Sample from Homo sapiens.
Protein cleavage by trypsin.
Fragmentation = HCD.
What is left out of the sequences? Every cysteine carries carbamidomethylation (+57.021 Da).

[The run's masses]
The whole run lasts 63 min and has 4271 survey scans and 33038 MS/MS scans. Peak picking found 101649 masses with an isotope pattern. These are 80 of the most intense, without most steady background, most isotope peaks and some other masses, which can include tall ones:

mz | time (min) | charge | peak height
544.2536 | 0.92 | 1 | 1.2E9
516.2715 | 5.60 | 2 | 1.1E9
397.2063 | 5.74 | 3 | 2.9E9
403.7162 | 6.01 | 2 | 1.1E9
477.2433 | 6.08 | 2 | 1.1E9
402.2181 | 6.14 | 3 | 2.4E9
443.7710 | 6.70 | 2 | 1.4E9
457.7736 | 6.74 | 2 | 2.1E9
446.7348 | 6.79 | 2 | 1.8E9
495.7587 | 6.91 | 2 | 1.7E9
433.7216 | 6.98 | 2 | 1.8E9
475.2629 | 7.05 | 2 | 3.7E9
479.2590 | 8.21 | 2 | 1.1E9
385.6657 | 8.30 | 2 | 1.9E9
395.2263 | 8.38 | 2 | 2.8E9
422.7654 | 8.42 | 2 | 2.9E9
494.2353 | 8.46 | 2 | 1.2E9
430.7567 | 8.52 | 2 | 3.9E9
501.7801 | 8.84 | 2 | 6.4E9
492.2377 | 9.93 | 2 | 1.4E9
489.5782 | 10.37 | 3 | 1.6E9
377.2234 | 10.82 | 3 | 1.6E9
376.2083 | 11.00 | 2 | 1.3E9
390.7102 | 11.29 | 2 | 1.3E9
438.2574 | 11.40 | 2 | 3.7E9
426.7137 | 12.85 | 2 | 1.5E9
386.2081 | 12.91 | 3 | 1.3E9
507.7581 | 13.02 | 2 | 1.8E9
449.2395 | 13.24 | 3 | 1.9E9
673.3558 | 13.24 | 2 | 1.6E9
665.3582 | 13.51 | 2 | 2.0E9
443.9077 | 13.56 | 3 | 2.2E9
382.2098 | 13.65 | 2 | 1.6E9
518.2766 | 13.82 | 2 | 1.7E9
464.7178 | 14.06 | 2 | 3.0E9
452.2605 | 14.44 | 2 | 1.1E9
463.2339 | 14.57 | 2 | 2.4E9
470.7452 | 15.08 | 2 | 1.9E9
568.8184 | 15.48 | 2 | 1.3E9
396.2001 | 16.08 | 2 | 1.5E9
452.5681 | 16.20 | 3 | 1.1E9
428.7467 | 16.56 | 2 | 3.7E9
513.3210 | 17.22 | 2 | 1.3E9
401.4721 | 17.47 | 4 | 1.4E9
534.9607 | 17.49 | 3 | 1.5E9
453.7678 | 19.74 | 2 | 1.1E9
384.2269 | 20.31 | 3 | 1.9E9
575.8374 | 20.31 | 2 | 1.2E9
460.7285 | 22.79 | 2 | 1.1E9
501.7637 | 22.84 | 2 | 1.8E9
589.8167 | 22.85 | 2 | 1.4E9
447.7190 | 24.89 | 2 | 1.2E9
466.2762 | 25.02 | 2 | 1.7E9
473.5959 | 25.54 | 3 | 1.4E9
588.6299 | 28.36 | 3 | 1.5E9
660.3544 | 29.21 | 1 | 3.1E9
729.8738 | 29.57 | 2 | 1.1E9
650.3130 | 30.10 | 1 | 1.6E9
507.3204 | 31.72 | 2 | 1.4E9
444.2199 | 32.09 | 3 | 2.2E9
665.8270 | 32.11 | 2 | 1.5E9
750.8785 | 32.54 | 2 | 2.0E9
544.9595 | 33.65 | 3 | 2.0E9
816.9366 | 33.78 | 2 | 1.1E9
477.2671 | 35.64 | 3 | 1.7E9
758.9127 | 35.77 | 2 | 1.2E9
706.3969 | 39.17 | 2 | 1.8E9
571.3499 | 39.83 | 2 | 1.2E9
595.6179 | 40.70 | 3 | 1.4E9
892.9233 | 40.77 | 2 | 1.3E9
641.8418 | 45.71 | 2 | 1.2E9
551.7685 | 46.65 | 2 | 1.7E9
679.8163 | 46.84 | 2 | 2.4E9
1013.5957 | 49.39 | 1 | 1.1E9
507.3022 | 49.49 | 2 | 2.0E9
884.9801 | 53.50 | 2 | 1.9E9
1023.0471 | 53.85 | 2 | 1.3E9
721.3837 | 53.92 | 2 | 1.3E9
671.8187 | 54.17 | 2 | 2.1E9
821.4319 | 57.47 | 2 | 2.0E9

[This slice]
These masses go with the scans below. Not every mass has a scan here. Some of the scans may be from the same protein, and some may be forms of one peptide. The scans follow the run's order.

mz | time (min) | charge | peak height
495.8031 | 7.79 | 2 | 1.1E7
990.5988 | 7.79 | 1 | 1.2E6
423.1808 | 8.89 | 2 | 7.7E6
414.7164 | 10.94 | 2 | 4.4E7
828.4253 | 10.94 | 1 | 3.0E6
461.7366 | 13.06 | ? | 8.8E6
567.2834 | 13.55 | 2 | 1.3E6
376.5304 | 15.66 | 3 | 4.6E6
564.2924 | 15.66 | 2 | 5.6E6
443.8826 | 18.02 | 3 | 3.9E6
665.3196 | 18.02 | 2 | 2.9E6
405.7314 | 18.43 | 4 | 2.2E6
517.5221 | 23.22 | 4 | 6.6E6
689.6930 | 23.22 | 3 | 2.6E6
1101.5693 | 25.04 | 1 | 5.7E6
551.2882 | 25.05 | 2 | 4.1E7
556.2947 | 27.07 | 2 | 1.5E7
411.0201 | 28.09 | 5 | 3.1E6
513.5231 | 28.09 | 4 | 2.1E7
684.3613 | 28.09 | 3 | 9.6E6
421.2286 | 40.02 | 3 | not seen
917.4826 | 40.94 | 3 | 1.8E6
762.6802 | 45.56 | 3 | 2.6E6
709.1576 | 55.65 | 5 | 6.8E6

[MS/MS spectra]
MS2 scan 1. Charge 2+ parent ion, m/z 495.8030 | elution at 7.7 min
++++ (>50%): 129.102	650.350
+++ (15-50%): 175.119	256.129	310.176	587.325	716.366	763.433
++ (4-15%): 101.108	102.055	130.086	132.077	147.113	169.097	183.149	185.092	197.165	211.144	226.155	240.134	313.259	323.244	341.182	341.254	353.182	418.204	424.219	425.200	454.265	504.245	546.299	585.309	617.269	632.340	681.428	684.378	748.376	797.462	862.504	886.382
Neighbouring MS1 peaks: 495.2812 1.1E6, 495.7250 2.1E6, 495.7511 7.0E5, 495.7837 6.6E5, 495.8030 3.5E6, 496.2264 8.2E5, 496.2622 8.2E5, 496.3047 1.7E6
Candidate peptides: {"KVIPKDYK": "very high, 99%"}
Peak identities: y1-H2O = 129.102, y5 = 650.350, y6 = 763.433, y2 = 310.176, y7 = 862.504, b3 = 341.254, internal-PKD = 341.182, y1 = 147.113, y3 = 425.200, b2-NH3 = 211.144, b6 = 681.428, y5-H2O = 632.340, b3-H2O = 323.244, internal-PKDY = 504.245, a1 = 101.108, internal-IPKD = 454.265, a3 = 313.259, y1-NH3 = 130.086

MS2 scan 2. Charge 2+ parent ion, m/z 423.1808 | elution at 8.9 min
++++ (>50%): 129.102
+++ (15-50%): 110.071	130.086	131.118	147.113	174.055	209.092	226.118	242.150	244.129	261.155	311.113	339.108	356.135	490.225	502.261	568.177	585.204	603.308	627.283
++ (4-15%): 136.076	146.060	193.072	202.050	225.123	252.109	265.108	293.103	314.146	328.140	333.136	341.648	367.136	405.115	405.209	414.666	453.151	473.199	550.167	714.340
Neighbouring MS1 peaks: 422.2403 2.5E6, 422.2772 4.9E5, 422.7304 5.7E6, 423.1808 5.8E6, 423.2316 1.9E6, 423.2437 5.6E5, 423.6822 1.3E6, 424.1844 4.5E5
Candidate peptides: unidentified

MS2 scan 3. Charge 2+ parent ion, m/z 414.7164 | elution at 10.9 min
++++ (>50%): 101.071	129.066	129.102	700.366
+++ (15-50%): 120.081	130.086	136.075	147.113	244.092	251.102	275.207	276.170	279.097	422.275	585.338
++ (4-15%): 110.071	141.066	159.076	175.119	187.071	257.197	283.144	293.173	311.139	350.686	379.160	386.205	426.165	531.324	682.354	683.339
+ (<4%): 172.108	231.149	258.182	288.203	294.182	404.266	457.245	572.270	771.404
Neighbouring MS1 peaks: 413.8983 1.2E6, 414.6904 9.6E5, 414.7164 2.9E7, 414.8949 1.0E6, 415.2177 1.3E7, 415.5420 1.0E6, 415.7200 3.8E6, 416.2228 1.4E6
Candidate peptides: {"GADYFKK": "very high, 99%"}
Peak identities: a2 = 101.071, y1-H2O = 129.102, y5 = 700.366, b2 = 129.066, y4 = 585.338, y2 = 275.207, internal-FK = 276.170, y3 = 422.275, internal-DY-CO = 251.102, imm Y = 136.075, internal-DY = 279.097, y1 = 147.113, y1-NH3 = 130.086, imm F = 120.081, b3 = 244.092, y6²⁺ = 386.205, y5²⁺ = 350.686, y4²⁺ = 293.173, internal-AD = 187.071, y5-H2O = 682.354, internal-YF-CO = 283.144, internal-AD-CO = 159.076, y2-H2O = 257.197, internal-DYF = 426.165, y5-NH3 = 683.339, internal-YF = 311.139, y2-NH3 = 258.182, y3-H2O = 404.266, y6 = 771.404

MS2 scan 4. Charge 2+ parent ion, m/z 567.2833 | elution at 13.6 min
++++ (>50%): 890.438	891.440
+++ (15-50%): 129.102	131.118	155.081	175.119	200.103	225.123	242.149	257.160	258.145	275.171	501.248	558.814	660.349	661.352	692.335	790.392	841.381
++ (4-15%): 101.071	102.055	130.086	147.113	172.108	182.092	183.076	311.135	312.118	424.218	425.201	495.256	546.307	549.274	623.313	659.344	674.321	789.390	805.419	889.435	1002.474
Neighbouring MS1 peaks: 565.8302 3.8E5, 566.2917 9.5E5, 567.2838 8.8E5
Candidate peptides: {"QAELAQW(diox)QK": "high, 90%"}
Peak identities: y2-NH3 = 258.145, y1-H2O = 129.102, y2 = 275.171, y2-H2O = 257.160, b7-H2O = 841.381, b2 = 200.103, y5 = 692.335, imm E = 102.055, y1 = 147.113, b2-NH3 = 183.076, b2-H2O = 182.092, b3-NH3 = 312.118, a2 = 172.108, b4-H2O = 424.218, b6-H2O = 623.313, y1-NH3 = 130.086, b5-H2O = 495.256, b4-NH3 = 425.201, a1 = 101.071, y6 = 805.419, b3-H2O = 311.135

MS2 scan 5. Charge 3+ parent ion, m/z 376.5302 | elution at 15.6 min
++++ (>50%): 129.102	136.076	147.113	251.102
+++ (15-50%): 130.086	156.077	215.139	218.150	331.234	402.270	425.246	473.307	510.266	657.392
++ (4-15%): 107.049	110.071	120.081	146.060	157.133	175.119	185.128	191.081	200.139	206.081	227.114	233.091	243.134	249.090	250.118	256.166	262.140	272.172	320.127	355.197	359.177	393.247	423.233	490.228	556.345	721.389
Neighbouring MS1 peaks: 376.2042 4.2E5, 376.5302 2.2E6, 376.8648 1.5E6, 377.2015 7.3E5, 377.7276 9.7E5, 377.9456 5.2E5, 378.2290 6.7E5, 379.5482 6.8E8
Candidate peptides: {"DYKTM(ox)AALAK": "very high, 99%"}
Peak identities: y1-H2O = 129.102, a2 = 251.102, imm Y = 136.076, y1 = 147.113, y1-NH3 = 130.086, y2 = 218.150, y3 = 331.234, y8²⁺ = 425.246, y5 = 473.307, y7-CH4SO = 657.392, y4 = 402.270, y7 = 721.389, internal-AL-CO = 157.133, y2-H2O = 200.139, internal-AL = 185.128, y6-CH4SO = 556.345, y8-CH4SO²⁺ = 393.247, internal-TM(ox) = 249.090, internal-TM(ox)A = 320.127, internal-AAL = 256.166, prec-CH4SO³⁺ = 355.197, b4-H2O = 490.228

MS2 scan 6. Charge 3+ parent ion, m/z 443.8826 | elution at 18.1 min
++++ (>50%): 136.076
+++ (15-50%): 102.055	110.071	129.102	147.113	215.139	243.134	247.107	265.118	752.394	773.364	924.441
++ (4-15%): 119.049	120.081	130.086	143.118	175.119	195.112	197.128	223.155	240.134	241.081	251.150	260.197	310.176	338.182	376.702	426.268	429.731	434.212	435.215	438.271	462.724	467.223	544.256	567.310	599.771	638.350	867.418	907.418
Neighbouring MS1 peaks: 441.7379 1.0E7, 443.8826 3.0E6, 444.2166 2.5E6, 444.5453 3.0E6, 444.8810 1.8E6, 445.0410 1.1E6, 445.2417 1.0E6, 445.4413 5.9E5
Candidate peptides: {"LEYGDNAEKYK": "very high, 99%"}
Peak identities: imm Y = 136.076, y1-H2O = 129.102, a2 = 215.139, y8 = 924.441, imm E = 102.055, b2 = 243.134, y1 = 147.113, y6 = 752.394, y8²⁺ = 462.724, y9²⁺ = 544.256, y1-NH3 = 130.086, y2 = 310.176, y5 = 638.350, y3 = 438.271, y4 = 567.310, y7 = 867.418, y6²⁺ = 376.702, y10-H2O²⁺ = 599.771, y8-NH3 = 907.418, y7²⁺ = 434.212

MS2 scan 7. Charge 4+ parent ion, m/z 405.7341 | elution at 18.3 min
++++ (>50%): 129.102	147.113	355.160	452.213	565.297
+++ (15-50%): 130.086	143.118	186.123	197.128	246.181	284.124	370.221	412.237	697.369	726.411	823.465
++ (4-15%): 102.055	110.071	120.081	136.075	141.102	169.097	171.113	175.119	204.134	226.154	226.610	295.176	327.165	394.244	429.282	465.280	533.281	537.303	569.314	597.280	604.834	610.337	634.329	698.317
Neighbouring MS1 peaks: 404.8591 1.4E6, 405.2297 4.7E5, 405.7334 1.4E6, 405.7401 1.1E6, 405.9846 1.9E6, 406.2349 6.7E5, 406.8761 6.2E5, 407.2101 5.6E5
Candidate peptides: {"QLAVAEGKPPEAPKGK": "high, 90%"}
Peak identities: y1-H2O = 129.102, y1 = 147.113, y8 = 823.465, y1-NH3 = 130.086, y8²⁺ = 412.237, y2-H2O = 186.123, y7 = 726.411, y4 = 429.282, b4-H2O = 394.244, b3-H2O = 295.176, y12²⁺ = 604.834, imm E = 102.055, y11²⁺ = 569.314, y2 = 204.134, b5-H2O = 465.280

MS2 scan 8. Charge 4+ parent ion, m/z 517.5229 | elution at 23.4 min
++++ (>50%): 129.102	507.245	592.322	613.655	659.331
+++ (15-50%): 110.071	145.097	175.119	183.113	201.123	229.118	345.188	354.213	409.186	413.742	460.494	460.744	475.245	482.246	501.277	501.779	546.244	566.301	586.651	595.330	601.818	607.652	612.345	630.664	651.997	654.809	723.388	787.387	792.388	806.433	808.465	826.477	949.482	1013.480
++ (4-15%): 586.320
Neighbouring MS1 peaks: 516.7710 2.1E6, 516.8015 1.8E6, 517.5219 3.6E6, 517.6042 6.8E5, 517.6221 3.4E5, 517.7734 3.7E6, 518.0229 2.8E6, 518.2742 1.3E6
Candidate peptides: {"IDPTREKLTPEQLHSM(ox)R": "very high, 99%"}
Peak identities: y5 = 659.331, y15³⁺ = 613.655, y8²⁺ = 507.245, a2 = 201.123, b2 = 229.118, y8-CH4SO²⁺ = 475.245, y4 = 546.244, y4-CH4SO = 482.246, y8-CH4SO = 949.482, y15⁴⁺+i = 460.744, y16³⁺ = 651.997, y3 = 409.186, imm H = 110.071, y1 = 175.119, y15⁴⁺ = 460.494, y8 = 1013.480, internal-PTREK = 612.345, y5-CH4SO = 595.330, y3-CH4SO = 345.188, y6-CH4SO = 723.388, y6 = 787.387

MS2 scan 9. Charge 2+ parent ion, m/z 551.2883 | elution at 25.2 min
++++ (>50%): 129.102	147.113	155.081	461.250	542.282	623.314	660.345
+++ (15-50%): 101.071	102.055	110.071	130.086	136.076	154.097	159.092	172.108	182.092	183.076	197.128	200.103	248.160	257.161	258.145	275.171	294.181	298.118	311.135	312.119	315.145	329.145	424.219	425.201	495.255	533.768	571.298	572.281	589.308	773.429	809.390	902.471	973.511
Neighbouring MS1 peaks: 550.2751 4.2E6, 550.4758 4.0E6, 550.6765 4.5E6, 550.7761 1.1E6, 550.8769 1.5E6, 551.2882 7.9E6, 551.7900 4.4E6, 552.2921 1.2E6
Against scan 4, this peptide measures about 31.99 Da lighter. Recurring here: that scan's b2, y1 and y2. Shifted by that mass: scan 4's y5 to 660.345, y6 to 773.429.
Candidate peptides: {"QAELAQWQK": "very high, 99%"}
Peak identities: y5 = 660.345, y1-H2O = 129.102, prec-H2O²⁺ = 542.282, y3 = 461.250, b6-H2O = 623.314, y1 = 147.113, y7 = 902.471, y6 = 773.429, b2 = 200.103, b3-NH3 = 312.119, imm W = 159.092, y2-NH3 = 258.145, y1-NH3 = 130.086, y4 = 589.308, b2-H2O = 182.092, a2 = 172.108, imm E = 102.055, b2-NH3 = 183.076, a1 = 101.071, y2 = 275.171, b4-NH3 = 425.201, internal-QW = 315.145, y4-NH3 = 572.281, b4-H2O = 424.219, b5-H2O = 495.255, b3-H2O = 311.135, y2-H2O = 257.161, y8 = 973.511, b7-H2O = 809.390, b3 = 329.145, y4-H2O = 571.298

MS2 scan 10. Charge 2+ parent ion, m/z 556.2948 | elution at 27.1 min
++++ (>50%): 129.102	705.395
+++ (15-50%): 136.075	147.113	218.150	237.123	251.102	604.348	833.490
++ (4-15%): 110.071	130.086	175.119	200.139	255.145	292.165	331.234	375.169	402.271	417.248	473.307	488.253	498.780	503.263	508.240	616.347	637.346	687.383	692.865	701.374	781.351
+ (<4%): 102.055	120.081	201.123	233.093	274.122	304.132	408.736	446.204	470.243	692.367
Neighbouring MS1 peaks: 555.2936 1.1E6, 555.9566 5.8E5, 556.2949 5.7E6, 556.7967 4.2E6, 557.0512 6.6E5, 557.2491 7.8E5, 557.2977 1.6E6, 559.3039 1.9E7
Compared with scan 5, the neutral mass is about 15.99 Da lighter. The peaks in common include that scan's y1, y2, y3, y4 and y5. Moved by the same mass, divided by the ion's charge: that scan's y7 to 705.395, y8²⁺ to 417.248.
Candidate peptides: {"DYKTMAALAK": "very high, 99%"}
Peak identities: y1-H2O = 129.102, y7 = 705.395, a2 = 251.102, y1 = 147.113, y8 = 833.490, y2 = 218.150, imm Y = 136.075, y6 = 604.348, y1-NH3 = 130.086, y8²⁺ = 417.248, internal-TMAA = 375.169, b7 = 781.351, y7-H2O = 687.383, y3 = 331.234, internal-YK = 292.165, y5 = 473.307, y9²⁺ = 498.780, y4 = 402.271, b4 = 508.240, y2-H2O = 200.139, internal-TM = 233.093, y2-NH3 = 201.123, internal-TMA = 304.132, y8-NH3²⁺ = 408.736, internal-MAA = 274.122

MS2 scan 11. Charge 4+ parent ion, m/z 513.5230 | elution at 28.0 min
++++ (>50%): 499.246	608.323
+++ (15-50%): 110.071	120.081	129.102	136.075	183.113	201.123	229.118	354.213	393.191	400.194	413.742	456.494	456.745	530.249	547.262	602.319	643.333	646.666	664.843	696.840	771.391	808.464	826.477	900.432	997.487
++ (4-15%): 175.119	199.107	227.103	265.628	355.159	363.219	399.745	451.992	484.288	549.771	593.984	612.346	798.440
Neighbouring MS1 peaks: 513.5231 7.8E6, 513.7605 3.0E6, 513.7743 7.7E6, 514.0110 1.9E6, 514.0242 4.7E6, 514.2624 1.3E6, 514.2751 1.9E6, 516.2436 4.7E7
Relative to scan 8, the neutral mass is about 16.00 Da lighter. Recurring here: that scan's b2 and y1. Shifted by that mass: scan 8's y3 to 393.191, y4 to 530.249, y5 to 643.333, y6 to 771.391, y8 to 997.487.
Candidate peptides: {"IDPTREKLTPEQLHSMR": "very high, 99%"}
Peak identities: y15³⁺ = 608.323, y8²⁺ = 499.246, y4 = 530.249, y8 = 997.487, a2 = 201.123, y6 = 771.391, y3 = 393.191, y15⁴⁺+i = 456.745, b2 = 229.118, y5 = 643.333, y15⁴⁺ = 456.494, y16³⁺ = 646.666, y7 = 900.432, imm H = 110.071, internal-PTREK = 612.346, y1 = 175.119, y4²⁺ = 265.628, y9²⁺ = 549.771, internal-PT = 199.107, internal-PE = 227.103, internal-PEQ = 355.159

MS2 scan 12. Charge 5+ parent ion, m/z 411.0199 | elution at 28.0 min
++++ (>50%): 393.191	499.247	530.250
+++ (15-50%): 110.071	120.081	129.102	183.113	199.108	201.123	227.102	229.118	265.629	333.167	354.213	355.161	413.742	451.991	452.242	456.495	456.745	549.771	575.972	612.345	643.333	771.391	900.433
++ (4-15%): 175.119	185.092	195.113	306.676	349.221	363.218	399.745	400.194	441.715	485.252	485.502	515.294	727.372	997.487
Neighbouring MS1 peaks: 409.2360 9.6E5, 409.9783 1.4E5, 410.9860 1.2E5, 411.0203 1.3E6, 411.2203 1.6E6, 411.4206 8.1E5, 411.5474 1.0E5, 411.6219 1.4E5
The same neutral mass as scan 11, in a different charge state and at about the same time. Recurring here: scan 11's y4, y4²⁺, y5, y6, y7, y8, y8²⁺ and y9²⁺.
Candidate peptides: {"IDPTREKLTPEQLHSMR": "very high, 99%"}
Peak identities: y8²⁺ = 499.247, y4 = 530.250, y3 = 393.191, imm H = 110.071, y6 = 771.391, y5 = 643.333, a2 = 201.123, internal-PTREK = 612.345, y9²⁺ = 549.771, y7 = 900.433, internal-PEQ = 355.161, internal-PT = 199.108, y8³⁺ = 333.167, internal-PE = 227.102, y4²⁺ = 265.629, b2 = 229.118, y14³⁺ = 575.972, y1 = 175.119, y8 = 997.487, y7-H2O²⁺ = 441.715, internal-TREK = 515.294

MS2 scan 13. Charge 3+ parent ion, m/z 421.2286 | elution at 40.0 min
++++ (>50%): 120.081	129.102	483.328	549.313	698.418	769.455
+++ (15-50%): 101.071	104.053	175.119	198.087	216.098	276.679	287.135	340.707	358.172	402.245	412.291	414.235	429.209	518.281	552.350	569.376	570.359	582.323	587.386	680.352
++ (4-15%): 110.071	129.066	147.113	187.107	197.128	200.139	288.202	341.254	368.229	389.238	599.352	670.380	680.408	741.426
Candidate peptides: {"DVKAPAMFNIR": "very high, 99%"}
Peak identities: y4 = 549.313, imm F = 120.081, y3 = 402.245, b4 = 414.235, imm M = 104.053, b6 = 582.323, y5 = 680.352, y1 = 175.119, a2 = 187.107, internal-KAPA = 368.229, y2 = 288.202

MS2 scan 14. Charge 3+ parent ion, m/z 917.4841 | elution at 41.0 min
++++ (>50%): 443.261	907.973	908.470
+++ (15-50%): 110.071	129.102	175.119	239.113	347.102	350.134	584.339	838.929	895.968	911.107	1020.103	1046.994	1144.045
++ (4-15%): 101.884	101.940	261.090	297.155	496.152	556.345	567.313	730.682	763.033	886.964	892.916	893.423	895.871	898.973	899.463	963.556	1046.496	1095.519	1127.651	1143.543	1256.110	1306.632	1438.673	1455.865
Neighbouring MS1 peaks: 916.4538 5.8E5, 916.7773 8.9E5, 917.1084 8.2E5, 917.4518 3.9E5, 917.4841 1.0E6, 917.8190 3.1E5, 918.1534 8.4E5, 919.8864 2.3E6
Candidate peptides: {"KIENVPTGPNNKPKLPVVISQCGEM with an M+1 precursor": "low, 60%", "anything else": "low, 40%"}
Peak identities: b5 = 584.339, b19²⁺ = 1020.103, y4 = 496.152, b18²⁺ = 963.556, b5-NH3 = 567.313, b21²⁺ = 1127.651, a5 = 556.345, y2-H2O = 261.090

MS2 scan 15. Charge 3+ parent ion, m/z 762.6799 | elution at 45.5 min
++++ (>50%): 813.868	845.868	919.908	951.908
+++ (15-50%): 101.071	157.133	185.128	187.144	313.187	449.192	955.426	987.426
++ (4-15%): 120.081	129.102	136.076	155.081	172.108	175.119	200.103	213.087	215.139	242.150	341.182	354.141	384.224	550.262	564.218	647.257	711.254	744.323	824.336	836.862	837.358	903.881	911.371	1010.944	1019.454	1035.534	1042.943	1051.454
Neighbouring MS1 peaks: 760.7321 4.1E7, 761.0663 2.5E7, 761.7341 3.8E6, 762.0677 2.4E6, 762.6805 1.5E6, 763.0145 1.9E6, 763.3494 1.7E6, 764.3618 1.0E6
Candidate peptides: {"ALQAPDPTRDYFSLM(ox)DCNR": "very high, 99%"}
Peak identities: y13²⁺ = 845.868, y13-CH4SO²⁺ = 813.868, y15²⁺ = 951.908, y15-CH4SO²⁺ = 919.908, b3 = 313.187, imm Q = 101.071, y16²⁺ = 987.426, a2 = 157.133, y16-CH4SO²⁺ = 955.426, b2 = 185.128, y3 = 449.192, y17-CH4SO²⁺ = 1019.454, b4 = 384.224, y17²⁺ = 1051.454, imm F = 120.081, y17-NH3²⁺ = 1042.943, internal-QA = 200.103, y7 = 911.371, internal-QA-CO = 172.108, y5 = 711.254, y4 = 564.218, internal-LQ = 242.150, y1 = 175.119, y13-NH3²⁺ = 837.358, internal-PD = 213.087, imm Y = 136.076, y6 = 824.336, y5-CH4SO = 647.257, y13-H2O²⁺ = 836.862

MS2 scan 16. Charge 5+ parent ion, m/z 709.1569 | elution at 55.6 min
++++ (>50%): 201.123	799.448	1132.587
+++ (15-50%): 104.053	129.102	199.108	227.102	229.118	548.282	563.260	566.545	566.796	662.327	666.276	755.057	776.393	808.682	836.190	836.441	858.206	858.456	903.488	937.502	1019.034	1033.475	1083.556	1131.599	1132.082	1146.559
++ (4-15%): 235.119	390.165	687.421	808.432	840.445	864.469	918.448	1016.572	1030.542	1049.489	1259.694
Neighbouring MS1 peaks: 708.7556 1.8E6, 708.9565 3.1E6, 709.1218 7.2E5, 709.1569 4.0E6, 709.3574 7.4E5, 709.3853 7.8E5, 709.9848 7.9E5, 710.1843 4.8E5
Candidate peptides: {"DIAEPHIPCLMPEYFEPQIKDISEAALKER with an M+2 precursor": "high, 90%"}
Peak identities: a2 = 201.123, y14²⁺ = 799.448, y19²⁺+i = 1132.587, y19³⁺ = 755.057, y17²⁺ = 1019.034, internal-EP = 227.102, y19²⁺ = 1132.082, b7 = 776.393, b10 = 1146.559, b2 = 229.118, internal-EP-CO = 199.108, y8 = 903.488, imm M = 104.053, y16²⁺ = 937.502, b9 = 1033.475, y10 = 1131.599, internal-PEYFE = 666.276, y18²⁺ = 1083.556, internal-PEY = 390.165, y11 = 1259.694, internal-PH = 235.119, y6 = 687.421, y9 = 1016.572

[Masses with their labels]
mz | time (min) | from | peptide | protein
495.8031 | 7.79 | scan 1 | KVIPKDYK | PRKAR1A (or a close relative)
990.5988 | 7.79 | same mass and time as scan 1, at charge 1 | KVIPKDYK | PRKAR1A (or a close relative)
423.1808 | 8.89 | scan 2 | unknown | -
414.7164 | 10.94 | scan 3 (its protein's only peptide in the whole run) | GADYFKK | ETFRF1 (rests on one peptide)
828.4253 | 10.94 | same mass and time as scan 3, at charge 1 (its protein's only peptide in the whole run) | GADYFKK | ETFRF1 (rests on one peptide)
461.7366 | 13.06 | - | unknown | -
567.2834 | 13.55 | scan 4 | QAELAQW(diox)QK | COA3
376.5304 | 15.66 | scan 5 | DYKTM(ox)AALAK | PRKAR1A
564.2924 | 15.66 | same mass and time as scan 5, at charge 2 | DYKTM(ox)AALAK | PRKAR1A
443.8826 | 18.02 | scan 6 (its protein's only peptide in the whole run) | LEYGDNAEKYK | RTRAF (rests on one peptide)
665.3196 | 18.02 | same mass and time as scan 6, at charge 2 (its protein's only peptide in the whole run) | LEYGDNAEKYK | RTRAF (rests on one peptide)
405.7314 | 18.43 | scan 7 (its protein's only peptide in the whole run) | QLAVAEGKPPEAPKGK | MARS1 (rests on one peptide)
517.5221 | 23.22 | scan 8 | IDPTREKLTPEQLHSM(ox)R | COA3
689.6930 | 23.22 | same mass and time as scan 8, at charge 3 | IDPTREKLTPEQLHSM(ox)R | COA3
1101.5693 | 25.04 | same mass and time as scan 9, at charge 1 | QAELAQWQK | COA3
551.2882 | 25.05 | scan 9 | QAELAQWQK | COA3
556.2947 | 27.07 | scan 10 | DYKTMAALAK | PRKAR1A
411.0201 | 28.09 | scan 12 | IDPTREKLTPEQLHSMR | COA3
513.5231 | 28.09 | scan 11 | IDPTREKLTPEQLHSMR | COA3
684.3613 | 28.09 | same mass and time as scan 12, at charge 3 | IDPTREKLTPEQLHSMR | COA3
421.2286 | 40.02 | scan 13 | DVKAPAMFNIR | RPS3A
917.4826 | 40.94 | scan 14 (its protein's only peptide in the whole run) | KIENVPTGPNNKPKLPVVISQCGEM with an M+1 precursor (uncertain) | PPIH, if the peptide is right (rests on one peptide)
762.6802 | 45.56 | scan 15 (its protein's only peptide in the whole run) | ALQAPDPTRDYFSLM(ox)DCNR | HSCB (rests on one peptide)
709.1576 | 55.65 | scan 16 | DIAEPHIPCLMPEYFEPQIKDISEAALKER with an M+2 precursor | PTCD3

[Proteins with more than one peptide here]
- Scans 1, 5 and 10: 2 peptides of cAMP-dependent protein kinase type I-alpha regulatory subunit (PRKAR1A, P10644). These scans cover residues 116-130 of its 381 residues. 1 of the peptides could also come from a close relative.
- Scans 4, 8, 9, 11 and 12: 2 peptides of Cytochrome c oxidase assembly factor 3 homolog, mitochondrial (COA3, Q9Y2R0). These scans cover residues 23-48 of its 106 residues.